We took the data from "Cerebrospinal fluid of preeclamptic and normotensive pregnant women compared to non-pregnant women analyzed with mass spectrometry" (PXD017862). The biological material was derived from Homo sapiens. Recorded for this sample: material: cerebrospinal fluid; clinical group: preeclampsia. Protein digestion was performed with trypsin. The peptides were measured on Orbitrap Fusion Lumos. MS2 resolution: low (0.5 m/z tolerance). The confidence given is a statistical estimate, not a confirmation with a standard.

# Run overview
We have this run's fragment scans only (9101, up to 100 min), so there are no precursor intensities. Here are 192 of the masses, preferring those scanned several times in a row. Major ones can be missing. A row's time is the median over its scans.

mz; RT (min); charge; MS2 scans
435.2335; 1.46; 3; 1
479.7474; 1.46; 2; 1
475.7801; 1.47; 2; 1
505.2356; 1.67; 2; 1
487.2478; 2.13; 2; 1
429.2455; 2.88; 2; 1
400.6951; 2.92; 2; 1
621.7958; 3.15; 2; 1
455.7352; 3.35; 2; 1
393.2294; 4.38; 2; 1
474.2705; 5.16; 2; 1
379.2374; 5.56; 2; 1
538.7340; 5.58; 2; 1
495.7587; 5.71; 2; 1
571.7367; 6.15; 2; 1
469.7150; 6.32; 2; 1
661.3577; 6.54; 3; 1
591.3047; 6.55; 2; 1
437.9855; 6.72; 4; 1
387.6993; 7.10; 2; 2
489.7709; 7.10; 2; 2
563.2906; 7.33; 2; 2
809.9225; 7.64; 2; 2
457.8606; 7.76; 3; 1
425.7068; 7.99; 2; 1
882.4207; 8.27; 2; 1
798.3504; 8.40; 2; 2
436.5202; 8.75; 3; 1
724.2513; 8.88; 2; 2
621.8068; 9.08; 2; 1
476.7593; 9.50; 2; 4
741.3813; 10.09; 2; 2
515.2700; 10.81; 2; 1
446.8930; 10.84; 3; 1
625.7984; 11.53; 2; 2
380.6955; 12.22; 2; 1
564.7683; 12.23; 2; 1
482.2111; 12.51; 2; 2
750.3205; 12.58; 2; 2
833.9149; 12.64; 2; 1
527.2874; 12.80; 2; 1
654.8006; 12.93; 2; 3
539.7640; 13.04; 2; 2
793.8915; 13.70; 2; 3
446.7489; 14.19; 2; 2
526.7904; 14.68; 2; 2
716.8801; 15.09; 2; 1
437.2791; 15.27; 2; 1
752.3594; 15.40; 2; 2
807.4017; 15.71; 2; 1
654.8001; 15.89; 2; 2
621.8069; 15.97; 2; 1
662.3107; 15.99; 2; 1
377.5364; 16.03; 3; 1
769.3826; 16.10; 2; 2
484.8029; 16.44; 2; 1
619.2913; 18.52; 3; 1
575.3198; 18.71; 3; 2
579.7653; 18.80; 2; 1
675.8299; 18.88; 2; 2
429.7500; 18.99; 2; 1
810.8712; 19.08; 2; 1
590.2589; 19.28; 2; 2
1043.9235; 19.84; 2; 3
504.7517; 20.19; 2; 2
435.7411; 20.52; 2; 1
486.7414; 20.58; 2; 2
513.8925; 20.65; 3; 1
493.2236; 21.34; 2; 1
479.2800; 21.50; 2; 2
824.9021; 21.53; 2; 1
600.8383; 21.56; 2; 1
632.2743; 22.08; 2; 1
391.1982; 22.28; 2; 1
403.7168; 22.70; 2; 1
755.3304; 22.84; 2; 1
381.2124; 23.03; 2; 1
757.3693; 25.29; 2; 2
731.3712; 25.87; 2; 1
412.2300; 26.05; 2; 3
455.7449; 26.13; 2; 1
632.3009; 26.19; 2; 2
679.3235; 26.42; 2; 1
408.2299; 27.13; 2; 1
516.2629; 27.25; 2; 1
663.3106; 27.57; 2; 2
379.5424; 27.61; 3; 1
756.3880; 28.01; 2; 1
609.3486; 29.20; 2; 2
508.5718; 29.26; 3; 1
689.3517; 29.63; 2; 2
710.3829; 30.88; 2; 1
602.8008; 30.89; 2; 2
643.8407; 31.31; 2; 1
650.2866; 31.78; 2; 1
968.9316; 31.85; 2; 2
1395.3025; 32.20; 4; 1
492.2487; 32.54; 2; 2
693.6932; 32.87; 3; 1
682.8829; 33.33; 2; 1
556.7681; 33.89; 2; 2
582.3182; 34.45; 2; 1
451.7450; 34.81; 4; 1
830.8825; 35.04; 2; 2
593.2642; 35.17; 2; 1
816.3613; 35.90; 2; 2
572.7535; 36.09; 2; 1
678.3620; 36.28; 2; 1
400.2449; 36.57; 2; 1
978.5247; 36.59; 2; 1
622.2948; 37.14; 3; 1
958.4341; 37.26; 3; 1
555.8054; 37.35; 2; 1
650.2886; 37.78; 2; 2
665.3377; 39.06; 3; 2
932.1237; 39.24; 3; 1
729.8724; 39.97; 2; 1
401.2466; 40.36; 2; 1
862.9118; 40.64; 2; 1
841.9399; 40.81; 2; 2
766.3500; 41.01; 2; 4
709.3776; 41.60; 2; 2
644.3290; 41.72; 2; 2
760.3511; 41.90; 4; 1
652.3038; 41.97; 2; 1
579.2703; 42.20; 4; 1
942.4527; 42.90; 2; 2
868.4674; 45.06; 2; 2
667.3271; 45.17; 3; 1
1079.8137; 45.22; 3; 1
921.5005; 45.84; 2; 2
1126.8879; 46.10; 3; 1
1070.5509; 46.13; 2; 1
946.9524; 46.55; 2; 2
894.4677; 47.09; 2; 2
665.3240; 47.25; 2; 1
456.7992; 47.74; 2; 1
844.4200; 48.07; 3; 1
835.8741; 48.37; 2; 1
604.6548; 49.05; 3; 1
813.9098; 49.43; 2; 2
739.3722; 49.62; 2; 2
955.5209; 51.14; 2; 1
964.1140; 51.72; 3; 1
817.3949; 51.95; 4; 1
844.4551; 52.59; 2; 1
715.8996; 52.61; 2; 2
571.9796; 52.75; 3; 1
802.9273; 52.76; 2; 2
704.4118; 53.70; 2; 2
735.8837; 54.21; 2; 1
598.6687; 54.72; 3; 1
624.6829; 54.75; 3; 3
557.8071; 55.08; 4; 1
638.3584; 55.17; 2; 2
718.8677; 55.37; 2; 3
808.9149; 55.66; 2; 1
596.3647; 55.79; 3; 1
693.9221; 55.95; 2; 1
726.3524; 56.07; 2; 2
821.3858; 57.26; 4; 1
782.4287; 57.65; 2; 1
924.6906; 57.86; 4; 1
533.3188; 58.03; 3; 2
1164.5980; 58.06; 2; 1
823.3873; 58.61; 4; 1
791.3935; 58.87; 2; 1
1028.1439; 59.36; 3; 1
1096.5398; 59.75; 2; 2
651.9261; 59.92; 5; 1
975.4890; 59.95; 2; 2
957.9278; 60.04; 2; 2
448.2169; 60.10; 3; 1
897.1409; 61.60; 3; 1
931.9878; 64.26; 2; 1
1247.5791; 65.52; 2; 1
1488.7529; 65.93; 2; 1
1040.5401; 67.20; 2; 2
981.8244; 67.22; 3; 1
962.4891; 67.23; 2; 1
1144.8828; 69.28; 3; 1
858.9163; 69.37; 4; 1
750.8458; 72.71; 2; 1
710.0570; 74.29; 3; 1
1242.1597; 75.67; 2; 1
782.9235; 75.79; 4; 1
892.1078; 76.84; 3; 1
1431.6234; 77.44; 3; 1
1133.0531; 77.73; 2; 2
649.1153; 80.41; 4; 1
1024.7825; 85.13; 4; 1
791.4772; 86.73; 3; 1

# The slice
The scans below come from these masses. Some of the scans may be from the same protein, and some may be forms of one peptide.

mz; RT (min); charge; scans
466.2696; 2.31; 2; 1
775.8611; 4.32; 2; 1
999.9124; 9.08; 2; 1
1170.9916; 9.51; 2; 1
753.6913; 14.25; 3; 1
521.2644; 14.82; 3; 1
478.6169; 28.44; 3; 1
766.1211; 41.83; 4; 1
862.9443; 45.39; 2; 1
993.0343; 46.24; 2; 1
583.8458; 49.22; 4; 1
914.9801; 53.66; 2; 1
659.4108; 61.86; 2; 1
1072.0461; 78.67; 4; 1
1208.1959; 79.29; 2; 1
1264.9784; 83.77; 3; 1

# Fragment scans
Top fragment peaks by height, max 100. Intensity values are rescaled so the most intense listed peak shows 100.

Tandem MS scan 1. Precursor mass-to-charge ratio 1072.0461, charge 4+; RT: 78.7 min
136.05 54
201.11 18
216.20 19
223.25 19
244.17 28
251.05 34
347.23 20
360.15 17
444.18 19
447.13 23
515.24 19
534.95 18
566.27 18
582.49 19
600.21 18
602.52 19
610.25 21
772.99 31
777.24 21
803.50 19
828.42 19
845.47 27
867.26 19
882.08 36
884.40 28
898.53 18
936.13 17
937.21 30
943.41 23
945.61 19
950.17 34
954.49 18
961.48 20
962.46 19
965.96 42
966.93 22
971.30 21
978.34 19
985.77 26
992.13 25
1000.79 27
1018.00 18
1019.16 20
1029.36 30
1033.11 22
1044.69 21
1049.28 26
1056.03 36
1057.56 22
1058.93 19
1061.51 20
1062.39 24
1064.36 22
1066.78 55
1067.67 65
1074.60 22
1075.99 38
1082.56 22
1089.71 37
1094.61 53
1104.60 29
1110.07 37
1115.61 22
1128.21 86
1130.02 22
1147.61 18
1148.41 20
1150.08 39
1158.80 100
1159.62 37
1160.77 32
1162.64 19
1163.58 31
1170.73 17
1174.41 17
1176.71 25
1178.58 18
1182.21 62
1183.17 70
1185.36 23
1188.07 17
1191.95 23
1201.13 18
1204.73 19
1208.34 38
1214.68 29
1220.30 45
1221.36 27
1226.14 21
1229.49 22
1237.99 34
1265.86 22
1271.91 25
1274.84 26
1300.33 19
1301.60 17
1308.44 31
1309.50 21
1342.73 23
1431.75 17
Matched peaks:
136.05  imm Y
216.20  y2-H2O
251.05  b2
447.13  b4-H2O
610.25  b5-H2O
772.99  y20³⁺ or y12²⁺
936.13  b16²⁺
937.21  y16²⁺
943.41  y7-H2O
961.48  y7
965.96  y25³⁺
985.77  b17²⁺
1062.39  b9
1067.67  p-H2O⁴⁺
1074.60  y18²⁺
1089.71  y8
1094.61  y29³⁺
1110.07  y19²⁺
1128.21  y30³⁺
1158.80  y20²⁺
1208.34  y21²⁺
1220.30  y32³⁺
1265.86  y22²⁺
1308.44  y34³⁺
1431.75  y11
Best candidate: YSLTYIYTGLSKHVEDVPAFQALGSLNDLQFFRYNSK (99%)

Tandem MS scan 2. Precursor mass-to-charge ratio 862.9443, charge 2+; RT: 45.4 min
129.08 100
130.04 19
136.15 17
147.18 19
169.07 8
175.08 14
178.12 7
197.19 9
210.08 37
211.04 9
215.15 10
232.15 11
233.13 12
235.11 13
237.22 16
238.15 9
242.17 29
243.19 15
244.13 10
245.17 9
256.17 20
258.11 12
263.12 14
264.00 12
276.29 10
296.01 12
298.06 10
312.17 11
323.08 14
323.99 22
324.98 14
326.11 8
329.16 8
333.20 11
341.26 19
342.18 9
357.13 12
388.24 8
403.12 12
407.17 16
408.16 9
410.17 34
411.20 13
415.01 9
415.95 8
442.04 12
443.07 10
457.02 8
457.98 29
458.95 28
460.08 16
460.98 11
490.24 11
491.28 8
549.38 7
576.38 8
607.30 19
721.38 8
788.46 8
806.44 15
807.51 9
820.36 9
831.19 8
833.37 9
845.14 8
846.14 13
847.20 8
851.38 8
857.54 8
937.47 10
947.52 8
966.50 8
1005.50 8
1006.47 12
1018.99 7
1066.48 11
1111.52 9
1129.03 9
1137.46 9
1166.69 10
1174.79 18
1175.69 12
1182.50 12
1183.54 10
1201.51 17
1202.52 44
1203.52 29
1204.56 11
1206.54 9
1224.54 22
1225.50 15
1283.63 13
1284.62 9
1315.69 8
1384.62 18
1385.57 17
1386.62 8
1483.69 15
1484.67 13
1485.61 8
Matched peaks:
129.08  y1-H2O
147.18  y1
242.17  b2
258.11  y2-H2O
276.29  y2
341.26  b3
407.17  y3
607.30  y5
806.44  y14²⁺
833.37  y7-H2O
851.38  y7
857.54  b8-NH3
966.50  y8
1005.50  b9
1182.50  y10
1183.54  y10 iso1
1283.63  y11
1284.62  y11 iso1
1384.62  y12
1385.57  y12 iso1
1483.69  y13
1484.67  y13 iso1
Best candidate: IKVTTSQ[+0.9840]DMLSIMEK (95%)

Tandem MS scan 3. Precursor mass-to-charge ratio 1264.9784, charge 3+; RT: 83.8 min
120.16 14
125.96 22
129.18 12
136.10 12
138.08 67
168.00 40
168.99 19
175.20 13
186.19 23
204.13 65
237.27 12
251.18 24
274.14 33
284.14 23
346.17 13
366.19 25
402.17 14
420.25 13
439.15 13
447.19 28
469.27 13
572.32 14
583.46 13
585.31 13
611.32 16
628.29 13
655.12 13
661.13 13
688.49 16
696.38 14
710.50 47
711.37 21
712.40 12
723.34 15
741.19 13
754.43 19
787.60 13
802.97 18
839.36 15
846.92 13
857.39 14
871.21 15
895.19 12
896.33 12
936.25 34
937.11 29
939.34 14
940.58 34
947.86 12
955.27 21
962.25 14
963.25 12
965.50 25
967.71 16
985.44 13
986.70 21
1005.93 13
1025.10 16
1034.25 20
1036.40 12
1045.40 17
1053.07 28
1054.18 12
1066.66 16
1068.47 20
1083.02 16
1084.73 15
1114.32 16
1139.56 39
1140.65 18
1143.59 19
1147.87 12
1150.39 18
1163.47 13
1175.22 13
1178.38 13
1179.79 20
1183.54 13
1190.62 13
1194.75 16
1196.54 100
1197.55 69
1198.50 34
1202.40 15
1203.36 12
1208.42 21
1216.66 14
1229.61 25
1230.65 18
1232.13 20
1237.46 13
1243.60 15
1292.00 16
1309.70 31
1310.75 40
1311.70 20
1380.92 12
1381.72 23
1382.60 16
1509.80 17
Against scan 1, this peptide measures about 492.24 Da lighter. The peaks in common include that scan's b2, b16²⁺ and b17²⁺. Moved by the same mass, divided by the ion's charge: that scan's y7 to 469.27 (y3 here), y11 to 939.34 (y7 here), y21²⁺ to 962.25 (y17²⁺ here).
Matched peaks:
120.16  imm F
136.10  imm Y
175.20  y1
251.18  b2
346.17  b3-H2O
447.19  b4-H2O
469.27  y3
628.29  b5
710.50  y5
711.37  y5 iso1
723.34  b6-H2O
936.25  b16²⁺
939.34  y7
962.25  y17²⁺
985.44  b17²⁺
1034.25  b18²⁺
1139.56  y9
1140.65  y9 iso1
1196.54  y10
1197.55  y10 iso1
1202.40  y21²⁺
1309.70  y11
1380.92  y12
1509.80  b13-H2O
Best candidate: YSLTYIYTGLSKHVEDVPAFQALGSLNDLQFFR (99%)

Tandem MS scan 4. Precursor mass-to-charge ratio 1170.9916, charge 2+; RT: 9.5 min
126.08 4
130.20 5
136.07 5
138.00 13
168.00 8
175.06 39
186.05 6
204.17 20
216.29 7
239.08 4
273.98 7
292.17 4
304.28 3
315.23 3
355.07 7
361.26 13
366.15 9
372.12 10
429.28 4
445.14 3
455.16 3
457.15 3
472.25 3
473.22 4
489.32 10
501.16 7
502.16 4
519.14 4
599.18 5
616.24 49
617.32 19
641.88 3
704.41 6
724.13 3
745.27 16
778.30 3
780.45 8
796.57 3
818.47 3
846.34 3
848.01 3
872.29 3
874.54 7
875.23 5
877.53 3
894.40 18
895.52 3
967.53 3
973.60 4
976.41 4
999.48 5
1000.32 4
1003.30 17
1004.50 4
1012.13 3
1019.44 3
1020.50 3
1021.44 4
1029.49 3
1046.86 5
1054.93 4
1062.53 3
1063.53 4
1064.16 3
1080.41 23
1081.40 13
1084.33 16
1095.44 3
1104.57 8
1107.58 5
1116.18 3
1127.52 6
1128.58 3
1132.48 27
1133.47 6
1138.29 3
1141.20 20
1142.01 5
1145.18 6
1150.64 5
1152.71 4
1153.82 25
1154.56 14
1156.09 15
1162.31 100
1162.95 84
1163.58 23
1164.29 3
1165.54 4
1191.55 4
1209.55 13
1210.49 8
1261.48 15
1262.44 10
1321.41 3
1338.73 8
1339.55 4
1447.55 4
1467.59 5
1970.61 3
Matched peaks:
136.07  imm Y
175.06  y1
304.28  y2
355.07  b3-NH3
361.26  y3
372.12  b3
472.25  y4-NH3
473.22  a4
489.32  y4
501.16  b4
599.18  b5-NH3
616.24  b5
617.32  y5
745.27  b6
780.45  y6
846.34  a7
894.40  y7
895.52  y7 iso1
1003.30  b8
1004.50  b8 iso1
1062.53  y9-H2O
1080.41  y9
1081.40  y9 iso1
1127.52  y18²⁺
1132.48  b9
1133.47  b9 iso1
1162.31  p-H2O²⁺
1162.95  p-NH3²⁺
1191.55  y10-H2O
1209.55  y10
1210.49  y10 iso1
1261.48  b10
1262.44  b10 iso1
1338.73  y11
1339.55  y11 iso1
1447.55  b12
1467.59  y12
Best candidate: SQREDEEEEEGENYQKGER (99%)

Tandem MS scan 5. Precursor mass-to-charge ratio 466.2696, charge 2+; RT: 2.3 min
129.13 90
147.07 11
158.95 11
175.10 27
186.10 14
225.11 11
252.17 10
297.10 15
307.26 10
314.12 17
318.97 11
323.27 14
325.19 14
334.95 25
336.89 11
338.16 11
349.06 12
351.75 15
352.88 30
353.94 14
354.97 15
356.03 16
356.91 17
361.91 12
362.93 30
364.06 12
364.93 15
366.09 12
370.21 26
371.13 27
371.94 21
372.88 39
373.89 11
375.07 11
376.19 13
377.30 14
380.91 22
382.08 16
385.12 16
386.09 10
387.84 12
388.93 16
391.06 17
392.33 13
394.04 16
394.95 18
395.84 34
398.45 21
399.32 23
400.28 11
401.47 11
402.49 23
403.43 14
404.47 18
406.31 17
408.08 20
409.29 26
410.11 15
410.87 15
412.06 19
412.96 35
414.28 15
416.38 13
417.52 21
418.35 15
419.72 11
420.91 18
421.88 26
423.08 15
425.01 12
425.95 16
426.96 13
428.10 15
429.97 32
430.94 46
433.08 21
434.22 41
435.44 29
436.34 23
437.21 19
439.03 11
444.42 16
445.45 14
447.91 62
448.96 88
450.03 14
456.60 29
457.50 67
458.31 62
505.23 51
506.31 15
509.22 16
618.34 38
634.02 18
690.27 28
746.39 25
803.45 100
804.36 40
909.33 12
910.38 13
Matched peaks:
175.10  y1
186.10  b2
297.10  b3-NH3
314.12  b3
377.30  y3
409.29  b4-H2O
434.22  y4
457.50  p-H2O²⁺
505.23  y5
506.31  y5 iso1
618.34  y6
746.39  y7
803.45  y8
804.36  y8 iso1
Best candidate: KGQIAGTTR (99%)

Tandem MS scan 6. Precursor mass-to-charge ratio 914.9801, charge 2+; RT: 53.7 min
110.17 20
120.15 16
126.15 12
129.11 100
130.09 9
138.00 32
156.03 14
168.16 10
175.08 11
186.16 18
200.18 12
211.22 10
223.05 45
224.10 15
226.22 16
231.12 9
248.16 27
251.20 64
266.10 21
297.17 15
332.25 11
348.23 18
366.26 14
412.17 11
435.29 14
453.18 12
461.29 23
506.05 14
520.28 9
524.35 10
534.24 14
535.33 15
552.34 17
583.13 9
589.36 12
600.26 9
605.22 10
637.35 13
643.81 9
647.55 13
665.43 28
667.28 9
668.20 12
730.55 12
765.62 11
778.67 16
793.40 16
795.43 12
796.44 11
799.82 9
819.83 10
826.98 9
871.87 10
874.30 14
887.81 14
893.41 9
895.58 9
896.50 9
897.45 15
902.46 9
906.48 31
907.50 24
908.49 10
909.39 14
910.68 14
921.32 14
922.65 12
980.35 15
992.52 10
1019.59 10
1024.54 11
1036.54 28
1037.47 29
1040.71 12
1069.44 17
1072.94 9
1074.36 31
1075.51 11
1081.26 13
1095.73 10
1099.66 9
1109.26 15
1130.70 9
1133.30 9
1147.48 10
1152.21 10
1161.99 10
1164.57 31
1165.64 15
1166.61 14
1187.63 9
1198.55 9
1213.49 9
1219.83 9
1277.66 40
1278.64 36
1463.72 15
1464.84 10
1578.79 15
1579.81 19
Matched peaks:
175.08  y1
223.05  a2
251.20  b2
348.23  b3-H2O
366.26  b3
453.18  b4
524.35  a5
534.24  b5-H2O
552.34  b5
637.35  a6
665.43  b6
667.28  y5
793.40  b7
795.43  y6
908.49  y7
1036.54  y8
1164.57  y9
1165.64  y9 iso1
1277.66  y10
1278.64  y10 iso1
1463.72  y12
1464.84  y12 iso1
1578.79  y13
Best candidate: HLDSVLQQLQTEVYR (99%)

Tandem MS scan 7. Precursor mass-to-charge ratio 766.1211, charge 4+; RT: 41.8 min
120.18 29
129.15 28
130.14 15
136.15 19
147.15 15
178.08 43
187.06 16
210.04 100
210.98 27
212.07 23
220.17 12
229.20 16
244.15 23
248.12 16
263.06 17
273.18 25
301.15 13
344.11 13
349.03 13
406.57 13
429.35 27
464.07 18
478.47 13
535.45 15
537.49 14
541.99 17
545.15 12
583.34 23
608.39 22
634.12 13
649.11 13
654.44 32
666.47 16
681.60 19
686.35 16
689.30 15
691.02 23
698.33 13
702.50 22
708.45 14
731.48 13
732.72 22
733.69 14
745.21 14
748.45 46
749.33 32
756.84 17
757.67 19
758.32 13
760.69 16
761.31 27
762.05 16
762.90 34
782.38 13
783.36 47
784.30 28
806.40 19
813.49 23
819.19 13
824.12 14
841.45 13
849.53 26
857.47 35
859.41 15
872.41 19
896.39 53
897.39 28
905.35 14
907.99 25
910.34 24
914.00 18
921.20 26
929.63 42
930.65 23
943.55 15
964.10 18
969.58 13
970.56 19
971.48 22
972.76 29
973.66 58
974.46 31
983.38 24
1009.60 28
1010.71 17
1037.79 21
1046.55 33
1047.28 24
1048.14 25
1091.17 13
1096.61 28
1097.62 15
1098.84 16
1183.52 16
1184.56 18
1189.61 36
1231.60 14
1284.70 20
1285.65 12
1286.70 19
Matched peaks:
120.18  imm F
147.15  y1
244.15  b2
429.35  b7²⁺
686.35  b5
691.02  y11²⁺
849.53  y14²⁺
857.47  b7
896.39  b22³⁺
929.63  y15²⁺
970.56  b8
1046.55  y17²⁺
1096.61  y9-H2O
1097.62  y9-H2O iso1
Best candidate: SRWQQGNIFSC[+57.0215]SVMHEALHNRFTQK (98%)

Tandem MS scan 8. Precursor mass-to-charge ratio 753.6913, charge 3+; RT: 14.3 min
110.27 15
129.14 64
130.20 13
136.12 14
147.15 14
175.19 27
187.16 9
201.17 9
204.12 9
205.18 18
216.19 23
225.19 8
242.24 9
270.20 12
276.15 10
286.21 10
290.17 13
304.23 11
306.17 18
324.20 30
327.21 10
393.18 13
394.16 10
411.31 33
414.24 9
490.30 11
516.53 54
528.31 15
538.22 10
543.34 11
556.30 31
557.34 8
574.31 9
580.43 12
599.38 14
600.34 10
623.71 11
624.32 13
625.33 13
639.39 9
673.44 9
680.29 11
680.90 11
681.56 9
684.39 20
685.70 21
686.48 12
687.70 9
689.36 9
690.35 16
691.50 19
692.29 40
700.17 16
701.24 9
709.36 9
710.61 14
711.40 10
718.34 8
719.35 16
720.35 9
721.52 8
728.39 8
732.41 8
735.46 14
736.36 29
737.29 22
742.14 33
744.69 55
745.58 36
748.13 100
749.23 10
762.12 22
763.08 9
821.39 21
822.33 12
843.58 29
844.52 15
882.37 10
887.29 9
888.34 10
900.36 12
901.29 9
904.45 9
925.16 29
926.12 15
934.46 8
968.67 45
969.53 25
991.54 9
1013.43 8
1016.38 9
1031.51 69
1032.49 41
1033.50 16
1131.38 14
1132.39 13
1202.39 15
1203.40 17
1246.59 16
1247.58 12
Matched peaks:
110.27  imm H
136.12  imm Y
175.19  y1
187.16  b2
290.17  y2
306.17  b3-H2O
324.20  b3
393.18  b4-H2O
411.31  b4 or y6²⁺
516.53  y8²⁺
556.30  y4
557.34  y4 iso1
574.31  b5
580.43  y9²⁺
684.39  y5
709.36  a6
719.35  b6-H2O
720.35  b6-H2O iso1
748.13  p-H2O³⁺
762.12  y12²⁺
821.39  y6
822.33  y6 iso1
843.58  y13²⁺ or b14-H2O²⁺
882.37  b7-H2O
900.36  b7
925.16  y14²⁺
934.46  y7
968.67  y15²⁺
1013.43  b8
1031.51  y8
1032.49  y8 iso1
1246.59  y10
1247.58  y10 iso1
Best candidate: EGHSYYYISKPIHQHEDR (99%)

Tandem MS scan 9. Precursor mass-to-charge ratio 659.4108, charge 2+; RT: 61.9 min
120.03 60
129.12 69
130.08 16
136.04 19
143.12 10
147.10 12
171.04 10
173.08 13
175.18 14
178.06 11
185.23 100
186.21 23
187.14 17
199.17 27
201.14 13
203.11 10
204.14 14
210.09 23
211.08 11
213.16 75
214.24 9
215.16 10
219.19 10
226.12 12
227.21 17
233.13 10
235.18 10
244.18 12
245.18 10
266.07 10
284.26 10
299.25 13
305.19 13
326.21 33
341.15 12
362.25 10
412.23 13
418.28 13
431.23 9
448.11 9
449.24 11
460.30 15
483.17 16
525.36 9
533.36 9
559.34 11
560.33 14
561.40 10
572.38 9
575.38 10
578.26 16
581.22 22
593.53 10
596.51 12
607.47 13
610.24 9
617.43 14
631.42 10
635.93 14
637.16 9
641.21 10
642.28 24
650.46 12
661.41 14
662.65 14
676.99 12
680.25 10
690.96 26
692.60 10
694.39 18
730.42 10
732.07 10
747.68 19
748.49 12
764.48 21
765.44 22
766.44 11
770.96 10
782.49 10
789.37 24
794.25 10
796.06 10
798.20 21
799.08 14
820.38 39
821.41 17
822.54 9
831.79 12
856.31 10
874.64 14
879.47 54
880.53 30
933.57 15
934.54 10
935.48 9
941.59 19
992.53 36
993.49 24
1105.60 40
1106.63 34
Matched peaks:
129.12  y1-H2O
136.04  imm Y
147.10  y1
185.23  a2
201.14  y2-NH3
213.16  b2
305.19  y3
326.21  b3
418.28  y4
525.36  a5
581.22  y5
650.46  p-H2O²⁺
694.39  y6
765.44  y7
766.44  y7 iso1
879.47  y8
880.53  y8 iso1
992.53  y9
993.49  y9 iso1
1105.60  y10
1106.63  y10 iso1
Best candidate: LVLLNAIYLSAK (99%)

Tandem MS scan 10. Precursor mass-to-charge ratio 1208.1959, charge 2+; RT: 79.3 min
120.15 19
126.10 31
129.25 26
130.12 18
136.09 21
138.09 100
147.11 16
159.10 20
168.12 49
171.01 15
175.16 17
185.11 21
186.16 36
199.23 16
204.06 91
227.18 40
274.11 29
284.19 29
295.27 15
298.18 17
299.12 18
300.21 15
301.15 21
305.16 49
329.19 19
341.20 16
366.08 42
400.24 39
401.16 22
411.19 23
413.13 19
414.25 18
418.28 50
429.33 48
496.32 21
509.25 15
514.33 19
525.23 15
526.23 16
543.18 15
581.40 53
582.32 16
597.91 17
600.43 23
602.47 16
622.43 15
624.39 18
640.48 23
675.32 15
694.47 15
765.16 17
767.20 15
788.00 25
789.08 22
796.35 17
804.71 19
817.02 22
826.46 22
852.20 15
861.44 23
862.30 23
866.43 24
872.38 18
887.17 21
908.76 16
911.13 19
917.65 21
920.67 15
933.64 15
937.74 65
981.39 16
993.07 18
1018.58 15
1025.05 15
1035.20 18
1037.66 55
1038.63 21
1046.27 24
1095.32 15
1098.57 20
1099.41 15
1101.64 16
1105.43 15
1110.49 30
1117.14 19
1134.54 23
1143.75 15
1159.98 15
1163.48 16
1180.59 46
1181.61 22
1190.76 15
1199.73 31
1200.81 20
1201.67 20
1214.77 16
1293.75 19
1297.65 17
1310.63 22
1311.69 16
Relative to scan 9, this peptide measures about 1097.57 Da heavier. Recurring here: scan 9's y1, y3, y4, y5 and y6.
Matched peaks:
136.09  imm Y
147.11  y1
199.23  a2
227.18  b2
305.16  y3
400.24  y4-H2O
411.19  b4-H2O
418.28  y4
429.33  b4
514.33  a5
581.40  y5
582.32  y5 iso1
694.47  y6
788.00  y14²⁺
937.74  y17²⁺
1037.66  y19²⁺
1095.32  y20²⁺
1098.57  b10
1099.41  b10 iso1
1293.75  b12-NH3
Best candidate: LLDSLPSDTRLVLLNAIYLSAK (99%)

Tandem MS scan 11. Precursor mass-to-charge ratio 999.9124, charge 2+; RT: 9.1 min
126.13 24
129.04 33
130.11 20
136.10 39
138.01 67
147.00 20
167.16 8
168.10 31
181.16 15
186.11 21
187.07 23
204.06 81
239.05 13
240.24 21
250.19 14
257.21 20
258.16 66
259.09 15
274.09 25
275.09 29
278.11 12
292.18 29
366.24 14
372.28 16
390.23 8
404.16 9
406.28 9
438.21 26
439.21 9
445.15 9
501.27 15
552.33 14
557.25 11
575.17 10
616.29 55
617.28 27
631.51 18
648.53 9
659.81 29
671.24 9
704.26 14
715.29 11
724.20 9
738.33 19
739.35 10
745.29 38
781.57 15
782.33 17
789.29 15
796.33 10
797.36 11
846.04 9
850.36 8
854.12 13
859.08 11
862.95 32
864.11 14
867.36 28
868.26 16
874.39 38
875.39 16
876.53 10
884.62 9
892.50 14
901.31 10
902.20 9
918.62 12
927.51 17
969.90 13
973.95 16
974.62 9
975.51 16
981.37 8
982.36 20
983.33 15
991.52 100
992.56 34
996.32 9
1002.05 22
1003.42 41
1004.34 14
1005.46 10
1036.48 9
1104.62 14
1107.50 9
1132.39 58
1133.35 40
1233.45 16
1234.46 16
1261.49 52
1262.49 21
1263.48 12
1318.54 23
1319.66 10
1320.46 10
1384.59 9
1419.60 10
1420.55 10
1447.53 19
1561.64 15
Compared with scan 4, the neutral mass is about 342.16 Da lighter. Shared peaks include scan 4's b3, b4, b5, b6, b8, b9, b10 and b12. Moved by the same mass: that scan's y4 to 147.00 (y1 here), y5 to 275.09 (y2 here), y6 to 438.21 (y3 here), y7 to 552.33 (y4 here), y9 to 738.33 (y6 here).
Matched peaks:
129.04  y1-H2O
136.10  imm Y
147.00  y1
257.21  y2-H2O
258.16  y2-NH3
275.09  y2
372.28  b3
438.21  y3
439.21  y3 iso1
501.27  b4
552.33  y4
616.29  b5
617.28  b5 iso1
738.33  y6
739.35  y6 iso1
745.29  b6
850.36  y7-NH3
862.95  b14²⁺
867.36  y7
868.26  y7 iso1
874.39  b7
875.39  b7 iso1
892.50  y14²⁺
996.32  y8
1003.42  b8
1004.34  b8 iso1
1107.50  y9-H2O
1132.39  b9
1133.35  b9 iso1
1233.45  a10
1261.49  b10
1262.49  b10 iso1
1318.54  b11
1319.66  b11 iso1
1447.53  b12
1561.64  b13
Best candidate: SQREDEEEEEGENYQK (99%)

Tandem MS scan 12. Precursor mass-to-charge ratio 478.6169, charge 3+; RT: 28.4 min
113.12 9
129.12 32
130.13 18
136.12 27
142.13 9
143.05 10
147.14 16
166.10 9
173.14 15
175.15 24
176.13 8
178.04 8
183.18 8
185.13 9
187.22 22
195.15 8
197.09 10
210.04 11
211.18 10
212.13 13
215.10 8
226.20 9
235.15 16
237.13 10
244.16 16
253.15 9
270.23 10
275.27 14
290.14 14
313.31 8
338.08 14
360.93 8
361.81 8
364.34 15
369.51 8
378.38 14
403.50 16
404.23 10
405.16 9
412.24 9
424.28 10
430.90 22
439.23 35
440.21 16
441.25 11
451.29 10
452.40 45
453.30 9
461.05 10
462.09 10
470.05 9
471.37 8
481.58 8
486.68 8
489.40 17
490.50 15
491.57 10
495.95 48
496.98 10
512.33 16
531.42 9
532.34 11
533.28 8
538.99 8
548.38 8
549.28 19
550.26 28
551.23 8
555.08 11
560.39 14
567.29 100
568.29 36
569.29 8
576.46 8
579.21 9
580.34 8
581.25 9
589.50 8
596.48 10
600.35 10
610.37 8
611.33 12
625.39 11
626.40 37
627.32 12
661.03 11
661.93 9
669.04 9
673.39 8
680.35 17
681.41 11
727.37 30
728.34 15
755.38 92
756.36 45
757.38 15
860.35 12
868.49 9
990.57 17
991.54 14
Matched peaks:
129.12  y1-H2O
136.12  imm Y
147.14  y1
187.22  a2 or b4²⁺
215.10  b2
275.27  y2
471.37  y4-H2O
489.40  y4
495.95  y9²⁺
531.42  y10²⁺
560.39  y5
610.37  y12²⁺
661.03  y13²⁺
673.39  y6
990.57  y9
991.54  y9 iso1
Best candidate: LTASAPGYLAITKK (99%)

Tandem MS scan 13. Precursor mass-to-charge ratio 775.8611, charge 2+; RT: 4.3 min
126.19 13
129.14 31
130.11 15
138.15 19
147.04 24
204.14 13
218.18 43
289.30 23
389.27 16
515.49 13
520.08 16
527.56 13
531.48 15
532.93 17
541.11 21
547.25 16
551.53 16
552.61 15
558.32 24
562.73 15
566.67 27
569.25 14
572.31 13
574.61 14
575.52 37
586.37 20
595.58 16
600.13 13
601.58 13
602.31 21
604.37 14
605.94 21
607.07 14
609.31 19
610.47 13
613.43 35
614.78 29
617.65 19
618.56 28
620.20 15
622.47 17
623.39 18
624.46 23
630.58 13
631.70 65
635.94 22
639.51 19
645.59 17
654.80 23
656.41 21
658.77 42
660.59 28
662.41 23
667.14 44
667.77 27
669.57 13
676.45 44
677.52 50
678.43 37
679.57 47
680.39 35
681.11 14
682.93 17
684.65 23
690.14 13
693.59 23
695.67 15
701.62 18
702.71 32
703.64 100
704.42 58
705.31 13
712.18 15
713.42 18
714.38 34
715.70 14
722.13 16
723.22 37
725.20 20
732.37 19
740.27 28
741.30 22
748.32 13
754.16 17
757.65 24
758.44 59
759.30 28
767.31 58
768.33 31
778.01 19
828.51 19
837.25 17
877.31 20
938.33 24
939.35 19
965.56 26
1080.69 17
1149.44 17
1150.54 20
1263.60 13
Matched peaks:
129.14  y1-H2O
147.04  y1
218.18  y2
289.30  y3
575.52  b11²⁺
586.37  b6 or y11-H2O²⁺
613.43  y6
631.70  b12²⁺
702.71  b14²⁺
703.64  y13²⁺
714.38  y7
723.22  b7
828.51  y8
837.25  b8
938.33  b9
965.56  y9
1149.44  b11
Best candidate: GSC[+57.0215]GSHHNTPNLAAK (99%)

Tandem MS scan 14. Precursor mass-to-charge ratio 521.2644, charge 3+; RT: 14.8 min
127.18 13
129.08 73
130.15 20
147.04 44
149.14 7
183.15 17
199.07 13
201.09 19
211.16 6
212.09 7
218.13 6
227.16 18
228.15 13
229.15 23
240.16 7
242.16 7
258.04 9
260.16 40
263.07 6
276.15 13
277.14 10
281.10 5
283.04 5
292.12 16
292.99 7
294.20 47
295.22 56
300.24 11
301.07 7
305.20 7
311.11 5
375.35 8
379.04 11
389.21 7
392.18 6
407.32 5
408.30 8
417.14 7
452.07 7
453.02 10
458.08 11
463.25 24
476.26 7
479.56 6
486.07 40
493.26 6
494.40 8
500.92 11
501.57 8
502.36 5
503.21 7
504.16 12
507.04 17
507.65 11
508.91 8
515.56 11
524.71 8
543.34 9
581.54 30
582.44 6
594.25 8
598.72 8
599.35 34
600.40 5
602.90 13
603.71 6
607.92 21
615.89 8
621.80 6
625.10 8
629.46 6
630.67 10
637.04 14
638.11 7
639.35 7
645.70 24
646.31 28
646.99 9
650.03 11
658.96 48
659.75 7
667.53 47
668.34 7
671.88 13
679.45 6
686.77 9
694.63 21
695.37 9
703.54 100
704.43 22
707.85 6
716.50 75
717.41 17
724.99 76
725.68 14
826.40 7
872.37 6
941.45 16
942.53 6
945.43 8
Matched peaks:
129.08  y1-H2O
147.04  y1
201.09  a2
211.16  b2-H2O
229.15  b2
242.16  y2-H2O
260.16  y2
375.35  y3
494.40  b8²⁺
515.56  p-H2O³⁺
594.25  b10²⁺
599.35  b5
600.40  b5 iso1
667.53  y11²⁺
703.54  y6
704.43  y6 iso1
724.99  y12²⁺
Best candidate: IDLEQMEQTVDLK (98%)

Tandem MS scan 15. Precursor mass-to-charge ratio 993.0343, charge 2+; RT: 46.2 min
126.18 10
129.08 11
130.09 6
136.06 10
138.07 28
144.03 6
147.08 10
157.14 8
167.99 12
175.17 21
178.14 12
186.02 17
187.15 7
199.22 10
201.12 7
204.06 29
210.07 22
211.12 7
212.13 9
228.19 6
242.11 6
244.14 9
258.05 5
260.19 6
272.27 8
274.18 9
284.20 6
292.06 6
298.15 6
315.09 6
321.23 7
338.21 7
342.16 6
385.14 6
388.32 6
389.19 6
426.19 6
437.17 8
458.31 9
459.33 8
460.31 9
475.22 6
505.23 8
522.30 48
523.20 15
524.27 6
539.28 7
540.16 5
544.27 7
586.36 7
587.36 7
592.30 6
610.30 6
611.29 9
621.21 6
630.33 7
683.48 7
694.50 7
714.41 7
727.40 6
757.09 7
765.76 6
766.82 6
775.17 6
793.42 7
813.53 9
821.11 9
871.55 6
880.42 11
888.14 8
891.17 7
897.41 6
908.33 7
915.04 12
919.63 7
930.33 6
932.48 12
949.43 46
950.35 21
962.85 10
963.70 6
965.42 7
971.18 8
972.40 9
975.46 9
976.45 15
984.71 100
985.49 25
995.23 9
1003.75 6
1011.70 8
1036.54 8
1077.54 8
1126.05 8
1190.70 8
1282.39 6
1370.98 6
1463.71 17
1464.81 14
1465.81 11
Compared with scan 6, this peptide measures about 156.11 Da heavier. Recurring here: scan 6's y1, y7, y8 and y12. Shifted by that mass: that scan's b3 to 522.30 (b4 here), b7 to 949.43 (b8 here).
Matched peaks:
129.08  a1
136.06  imm Y
157.14  y1-H2O
175.17  y1
321.23  y2-NH3
338.21  y2
389.19  b3-H2O
437.17  y3
505.23  b4-NH3
522.30  b4
523.20  b4 iso1
592.30  b5-NH3
793.42  a7
908.33  y7
915.04  y15²⁺
932.48  b8-NH3
949.43  b8
950.35  b8 iso1
1036.54  y8
1077.54  b9
1190.70  b10
1463.71  y12
1464.81  y12 iso1
Best candidate: RHLDSVLQQLQTEVYR (99%)

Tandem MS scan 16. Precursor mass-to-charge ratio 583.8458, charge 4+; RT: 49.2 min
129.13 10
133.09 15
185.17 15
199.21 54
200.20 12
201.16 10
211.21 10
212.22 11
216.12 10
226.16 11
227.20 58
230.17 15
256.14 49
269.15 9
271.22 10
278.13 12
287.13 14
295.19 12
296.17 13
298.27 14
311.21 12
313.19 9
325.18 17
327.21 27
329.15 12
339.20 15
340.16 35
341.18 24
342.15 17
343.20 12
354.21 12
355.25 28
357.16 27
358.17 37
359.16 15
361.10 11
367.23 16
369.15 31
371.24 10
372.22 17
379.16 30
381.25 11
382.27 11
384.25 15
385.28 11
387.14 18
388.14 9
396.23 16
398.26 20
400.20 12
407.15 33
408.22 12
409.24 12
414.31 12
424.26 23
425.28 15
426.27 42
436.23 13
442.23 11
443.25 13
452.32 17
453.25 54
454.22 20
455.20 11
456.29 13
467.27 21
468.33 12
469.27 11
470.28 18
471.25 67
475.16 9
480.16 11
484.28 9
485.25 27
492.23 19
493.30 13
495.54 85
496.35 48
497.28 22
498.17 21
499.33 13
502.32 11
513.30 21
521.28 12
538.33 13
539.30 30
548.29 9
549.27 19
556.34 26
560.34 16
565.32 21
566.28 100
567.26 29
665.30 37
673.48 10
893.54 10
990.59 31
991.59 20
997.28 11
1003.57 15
Relative to scan 12, this peptide measures about 898.53 Da heavier. Recurring here: scan 12's y5, y6 and y9.
Matched peaks:
199.21  a2
227.20  b2
340.16  b3
560.34  y5
665.30  y19³⁺
673.48  y6
893.54  y8
990.59  y9
991.59  y9 iso1
997.28  y19²⁺
Best candidate: LLIPGNYKLTASAPGYLAITKK (90%)

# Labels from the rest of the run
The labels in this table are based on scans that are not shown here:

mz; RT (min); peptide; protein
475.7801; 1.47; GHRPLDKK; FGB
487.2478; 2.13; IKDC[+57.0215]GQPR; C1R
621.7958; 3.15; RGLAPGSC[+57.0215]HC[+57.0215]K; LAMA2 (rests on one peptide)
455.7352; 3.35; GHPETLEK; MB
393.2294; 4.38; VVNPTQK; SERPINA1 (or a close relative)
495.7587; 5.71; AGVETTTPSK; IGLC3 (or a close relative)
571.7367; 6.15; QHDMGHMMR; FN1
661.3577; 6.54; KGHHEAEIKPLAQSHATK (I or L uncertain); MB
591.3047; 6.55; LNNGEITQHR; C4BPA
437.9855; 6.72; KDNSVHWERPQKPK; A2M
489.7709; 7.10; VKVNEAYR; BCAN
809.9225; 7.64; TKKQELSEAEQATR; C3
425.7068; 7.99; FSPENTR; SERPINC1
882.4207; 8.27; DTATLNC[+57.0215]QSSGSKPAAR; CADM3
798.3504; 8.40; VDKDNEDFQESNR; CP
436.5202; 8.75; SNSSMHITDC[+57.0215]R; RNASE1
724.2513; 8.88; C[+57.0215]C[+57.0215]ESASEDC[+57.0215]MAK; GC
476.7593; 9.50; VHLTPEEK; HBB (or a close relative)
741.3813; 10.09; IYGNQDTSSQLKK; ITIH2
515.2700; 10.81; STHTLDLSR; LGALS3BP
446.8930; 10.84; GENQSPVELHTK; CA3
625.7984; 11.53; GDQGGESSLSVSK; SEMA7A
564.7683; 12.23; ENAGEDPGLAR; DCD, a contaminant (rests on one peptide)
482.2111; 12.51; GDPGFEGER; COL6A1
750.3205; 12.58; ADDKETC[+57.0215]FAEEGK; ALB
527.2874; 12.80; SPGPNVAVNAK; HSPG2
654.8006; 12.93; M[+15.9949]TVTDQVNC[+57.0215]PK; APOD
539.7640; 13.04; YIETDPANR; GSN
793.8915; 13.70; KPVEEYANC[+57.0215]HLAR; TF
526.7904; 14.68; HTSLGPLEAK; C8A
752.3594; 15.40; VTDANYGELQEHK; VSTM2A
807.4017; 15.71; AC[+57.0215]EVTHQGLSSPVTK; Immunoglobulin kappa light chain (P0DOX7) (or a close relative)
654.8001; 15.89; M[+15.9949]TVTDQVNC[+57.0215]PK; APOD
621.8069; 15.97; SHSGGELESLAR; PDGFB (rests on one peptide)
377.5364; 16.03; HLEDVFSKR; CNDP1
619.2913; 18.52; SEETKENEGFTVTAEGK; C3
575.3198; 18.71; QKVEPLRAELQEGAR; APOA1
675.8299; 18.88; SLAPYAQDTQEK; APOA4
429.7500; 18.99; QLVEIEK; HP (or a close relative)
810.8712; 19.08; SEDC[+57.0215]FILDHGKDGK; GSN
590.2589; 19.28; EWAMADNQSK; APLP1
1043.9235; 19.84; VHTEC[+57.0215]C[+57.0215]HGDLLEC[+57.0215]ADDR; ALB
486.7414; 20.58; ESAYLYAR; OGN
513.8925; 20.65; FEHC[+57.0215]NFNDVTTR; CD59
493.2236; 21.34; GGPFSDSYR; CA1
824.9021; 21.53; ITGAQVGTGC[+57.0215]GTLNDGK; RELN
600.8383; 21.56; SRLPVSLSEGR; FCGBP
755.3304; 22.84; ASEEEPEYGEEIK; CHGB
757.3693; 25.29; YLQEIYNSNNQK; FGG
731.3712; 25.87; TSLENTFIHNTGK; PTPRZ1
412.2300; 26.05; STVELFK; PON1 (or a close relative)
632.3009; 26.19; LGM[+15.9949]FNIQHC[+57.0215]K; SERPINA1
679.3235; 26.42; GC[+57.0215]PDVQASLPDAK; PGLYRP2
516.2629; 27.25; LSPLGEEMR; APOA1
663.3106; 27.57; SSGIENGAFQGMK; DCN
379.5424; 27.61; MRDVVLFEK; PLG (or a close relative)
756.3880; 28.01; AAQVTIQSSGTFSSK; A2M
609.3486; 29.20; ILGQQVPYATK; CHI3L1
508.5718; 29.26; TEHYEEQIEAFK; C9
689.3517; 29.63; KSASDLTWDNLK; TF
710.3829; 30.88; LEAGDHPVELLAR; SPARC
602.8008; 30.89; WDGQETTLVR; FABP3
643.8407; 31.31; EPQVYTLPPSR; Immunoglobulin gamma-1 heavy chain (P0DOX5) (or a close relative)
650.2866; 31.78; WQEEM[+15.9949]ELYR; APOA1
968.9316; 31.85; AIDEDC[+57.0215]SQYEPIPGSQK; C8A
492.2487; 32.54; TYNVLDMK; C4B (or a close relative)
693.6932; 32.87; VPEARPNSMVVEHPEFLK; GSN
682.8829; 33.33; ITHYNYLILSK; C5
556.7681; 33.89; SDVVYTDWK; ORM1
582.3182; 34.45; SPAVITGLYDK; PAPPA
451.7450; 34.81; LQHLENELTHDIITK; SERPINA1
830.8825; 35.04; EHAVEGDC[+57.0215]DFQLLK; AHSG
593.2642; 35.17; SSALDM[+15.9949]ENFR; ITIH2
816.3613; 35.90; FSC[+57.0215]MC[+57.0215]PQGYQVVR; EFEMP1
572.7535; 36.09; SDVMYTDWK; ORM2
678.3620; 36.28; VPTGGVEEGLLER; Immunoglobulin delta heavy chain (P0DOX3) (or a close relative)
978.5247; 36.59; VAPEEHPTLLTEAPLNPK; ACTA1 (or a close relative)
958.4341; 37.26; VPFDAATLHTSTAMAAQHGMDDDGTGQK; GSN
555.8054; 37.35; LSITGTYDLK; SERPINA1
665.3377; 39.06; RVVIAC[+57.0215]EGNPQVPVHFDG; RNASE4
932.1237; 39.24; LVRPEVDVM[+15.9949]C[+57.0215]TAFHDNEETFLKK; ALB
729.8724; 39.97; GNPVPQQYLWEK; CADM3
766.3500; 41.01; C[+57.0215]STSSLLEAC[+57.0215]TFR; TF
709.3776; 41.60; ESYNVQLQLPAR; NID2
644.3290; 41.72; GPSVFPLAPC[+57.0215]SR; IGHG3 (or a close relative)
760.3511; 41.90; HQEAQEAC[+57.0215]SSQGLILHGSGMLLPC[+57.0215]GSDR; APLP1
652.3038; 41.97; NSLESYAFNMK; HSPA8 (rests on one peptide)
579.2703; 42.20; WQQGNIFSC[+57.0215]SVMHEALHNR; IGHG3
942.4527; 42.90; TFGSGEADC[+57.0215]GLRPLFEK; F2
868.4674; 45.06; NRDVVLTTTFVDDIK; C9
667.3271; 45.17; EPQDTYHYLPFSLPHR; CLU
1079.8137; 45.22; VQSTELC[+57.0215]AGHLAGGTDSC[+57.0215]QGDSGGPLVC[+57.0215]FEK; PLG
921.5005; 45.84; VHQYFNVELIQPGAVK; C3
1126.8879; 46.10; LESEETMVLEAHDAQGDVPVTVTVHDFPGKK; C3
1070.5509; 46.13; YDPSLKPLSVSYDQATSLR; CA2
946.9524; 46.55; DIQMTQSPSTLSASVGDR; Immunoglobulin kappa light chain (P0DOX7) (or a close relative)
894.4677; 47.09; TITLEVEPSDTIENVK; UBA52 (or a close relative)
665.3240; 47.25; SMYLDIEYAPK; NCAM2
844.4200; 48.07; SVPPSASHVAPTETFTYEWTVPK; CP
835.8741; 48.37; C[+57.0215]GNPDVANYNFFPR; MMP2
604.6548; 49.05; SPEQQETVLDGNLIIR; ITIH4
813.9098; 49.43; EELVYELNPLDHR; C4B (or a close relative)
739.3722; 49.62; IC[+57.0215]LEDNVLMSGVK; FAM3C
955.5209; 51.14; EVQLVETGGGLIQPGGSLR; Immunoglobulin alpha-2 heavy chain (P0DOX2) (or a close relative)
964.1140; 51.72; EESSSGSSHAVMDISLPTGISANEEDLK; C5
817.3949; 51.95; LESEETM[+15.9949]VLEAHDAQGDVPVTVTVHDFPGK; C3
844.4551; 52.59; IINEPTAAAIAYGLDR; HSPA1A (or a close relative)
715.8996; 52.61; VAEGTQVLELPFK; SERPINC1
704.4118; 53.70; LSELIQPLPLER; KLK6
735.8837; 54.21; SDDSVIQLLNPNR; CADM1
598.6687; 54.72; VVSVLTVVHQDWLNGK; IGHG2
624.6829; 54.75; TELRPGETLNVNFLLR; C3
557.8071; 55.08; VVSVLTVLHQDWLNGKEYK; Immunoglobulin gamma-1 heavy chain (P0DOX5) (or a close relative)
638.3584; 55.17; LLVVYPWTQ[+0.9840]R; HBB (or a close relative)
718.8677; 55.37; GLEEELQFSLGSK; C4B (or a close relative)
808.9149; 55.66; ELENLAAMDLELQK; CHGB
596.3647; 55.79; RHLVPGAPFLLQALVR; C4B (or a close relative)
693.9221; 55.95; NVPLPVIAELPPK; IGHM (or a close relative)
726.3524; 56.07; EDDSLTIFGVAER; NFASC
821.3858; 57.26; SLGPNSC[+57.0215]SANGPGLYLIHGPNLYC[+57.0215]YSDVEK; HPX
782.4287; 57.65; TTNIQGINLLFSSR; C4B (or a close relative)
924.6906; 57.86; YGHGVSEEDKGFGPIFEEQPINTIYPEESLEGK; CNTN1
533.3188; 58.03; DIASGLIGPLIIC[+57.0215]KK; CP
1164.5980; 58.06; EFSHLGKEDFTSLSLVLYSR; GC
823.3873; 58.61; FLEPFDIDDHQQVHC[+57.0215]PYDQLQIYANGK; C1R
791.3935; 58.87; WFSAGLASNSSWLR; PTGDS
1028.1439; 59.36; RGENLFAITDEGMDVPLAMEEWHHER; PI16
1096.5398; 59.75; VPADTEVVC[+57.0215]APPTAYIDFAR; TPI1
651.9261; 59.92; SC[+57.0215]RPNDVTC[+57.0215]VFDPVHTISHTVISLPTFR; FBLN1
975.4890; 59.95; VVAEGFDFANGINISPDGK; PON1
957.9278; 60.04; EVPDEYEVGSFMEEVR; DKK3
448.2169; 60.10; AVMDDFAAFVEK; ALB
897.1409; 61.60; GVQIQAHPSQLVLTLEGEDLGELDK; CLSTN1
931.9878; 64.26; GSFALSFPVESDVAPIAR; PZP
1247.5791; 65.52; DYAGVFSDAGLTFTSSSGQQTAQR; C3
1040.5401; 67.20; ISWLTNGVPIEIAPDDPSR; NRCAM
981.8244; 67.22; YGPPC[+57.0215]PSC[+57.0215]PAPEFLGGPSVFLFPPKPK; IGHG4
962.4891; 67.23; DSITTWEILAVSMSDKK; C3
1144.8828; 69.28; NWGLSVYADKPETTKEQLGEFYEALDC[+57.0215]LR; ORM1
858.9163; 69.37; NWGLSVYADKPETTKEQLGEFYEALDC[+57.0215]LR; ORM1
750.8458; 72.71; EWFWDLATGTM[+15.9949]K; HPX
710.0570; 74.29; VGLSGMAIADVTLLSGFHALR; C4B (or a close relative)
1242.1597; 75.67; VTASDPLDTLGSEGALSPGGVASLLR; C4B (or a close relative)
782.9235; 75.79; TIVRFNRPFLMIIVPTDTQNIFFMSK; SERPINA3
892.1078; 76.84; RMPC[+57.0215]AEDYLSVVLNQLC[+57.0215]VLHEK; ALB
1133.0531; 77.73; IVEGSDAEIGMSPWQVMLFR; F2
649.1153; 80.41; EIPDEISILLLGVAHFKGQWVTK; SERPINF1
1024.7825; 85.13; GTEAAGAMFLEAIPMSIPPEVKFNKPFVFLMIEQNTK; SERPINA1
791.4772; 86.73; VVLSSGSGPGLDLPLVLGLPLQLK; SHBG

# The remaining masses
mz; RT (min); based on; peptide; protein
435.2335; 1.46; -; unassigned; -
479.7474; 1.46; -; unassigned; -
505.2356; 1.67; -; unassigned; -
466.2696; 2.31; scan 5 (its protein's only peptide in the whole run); KGQIAGTTR; TAFA5 (rests on one peptide)
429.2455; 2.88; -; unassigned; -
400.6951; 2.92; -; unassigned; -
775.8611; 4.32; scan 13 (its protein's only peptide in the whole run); GSC[+57.0215]GSHHNTPNLAAK; ADAM12 (rests on one peptide)
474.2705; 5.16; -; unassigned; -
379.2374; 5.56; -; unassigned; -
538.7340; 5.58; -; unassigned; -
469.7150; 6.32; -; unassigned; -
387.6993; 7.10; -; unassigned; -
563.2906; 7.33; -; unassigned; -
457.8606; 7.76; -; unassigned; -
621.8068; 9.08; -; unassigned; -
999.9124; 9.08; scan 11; SQREDEEEEEGENYQK; CHGB
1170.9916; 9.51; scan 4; SQREDEEEEEGENYQKGER; CHGB
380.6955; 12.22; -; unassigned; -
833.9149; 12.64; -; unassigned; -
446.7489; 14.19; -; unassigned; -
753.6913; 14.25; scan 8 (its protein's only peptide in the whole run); EGHSYYYISKPIHQHEDR; EFNA1 (rests on one peptide)
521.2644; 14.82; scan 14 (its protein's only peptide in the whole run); IDLEQMEQTVDLK; CHRNA2 (rests on one peptide)
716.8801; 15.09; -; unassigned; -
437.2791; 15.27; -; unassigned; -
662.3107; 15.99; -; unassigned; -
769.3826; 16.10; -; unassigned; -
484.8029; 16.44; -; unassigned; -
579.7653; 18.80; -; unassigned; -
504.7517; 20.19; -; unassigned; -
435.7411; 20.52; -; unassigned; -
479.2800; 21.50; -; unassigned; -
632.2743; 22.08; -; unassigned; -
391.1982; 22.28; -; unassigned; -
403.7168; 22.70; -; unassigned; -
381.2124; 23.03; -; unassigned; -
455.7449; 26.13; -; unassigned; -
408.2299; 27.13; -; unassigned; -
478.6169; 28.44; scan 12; LTASAPGYLAITKK; CPE
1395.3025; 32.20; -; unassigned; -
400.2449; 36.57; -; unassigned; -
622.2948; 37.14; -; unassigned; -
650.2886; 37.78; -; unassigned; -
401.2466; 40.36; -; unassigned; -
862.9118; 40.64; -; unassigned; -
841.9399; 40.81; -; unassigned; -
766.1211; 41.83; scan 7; SRWQQGNIFSC[+57.0215]SVMHEALHNRFTQK; IGHG3
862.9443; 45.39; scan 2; IKVTTSQ[+0.9840]DMLSIMEK; SERPING1
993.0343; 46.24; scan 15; RHLDSVLQQLQTEVYR; IGFBP6
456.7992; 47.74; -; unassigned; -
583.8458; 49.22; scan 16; LLIPGNYKLTASAPGYLAITKK; CPE
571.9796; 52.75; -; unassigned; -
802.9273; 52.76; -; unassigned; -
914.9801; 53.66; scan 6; HLDSVLQQLQTEVYR; IGFBP6
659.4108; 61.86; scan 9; LVLLNAIYLSAK; SERPING1
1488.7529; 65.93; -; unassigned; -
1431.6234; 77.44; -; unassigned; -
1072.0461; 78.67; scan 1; YSLTYIYTGLSKHVEDVPAFQALGSLNDLQFFRYNSK; AZGP1
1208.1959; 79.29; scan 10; LLDSLPSDTRLVLLNAIYLSAK; SERPING1
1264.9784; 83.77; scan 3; YSLTYIYTGLSKHVEDVPAFQALGSLNDLQFFR; AZGP1

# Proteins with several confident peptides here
- Scans 1 and 3: 2 peptides of Zinc-alpha-2-glycoprotein (AZGP1, P25311). These scans cover residues 28-64 of its 298 residues.
- Scans 2, 9 and 10: 3 peptides of Plasma protease C1 inhibitor (SERPING1, P05155). These scans cover residues 277-298 and 401-415 of its 500 residues.
- Scans 4 and 11: 2 peptides of Secretogranin-1 (CHGB, P05060). These scans cover residues 160-178 of its 677 residues.
- Scans 6 and 15: 2 peptides of Insulin-like growth factor-binding protein 6 (IGFBP6, P24592). These scans cover residues 165-180 of its 240 residues.
- Scans 12 and 16: 2 peptides of Carboxypeptidase E (CPE, P16870). These scans cover residues 413-434 of its 476 residues.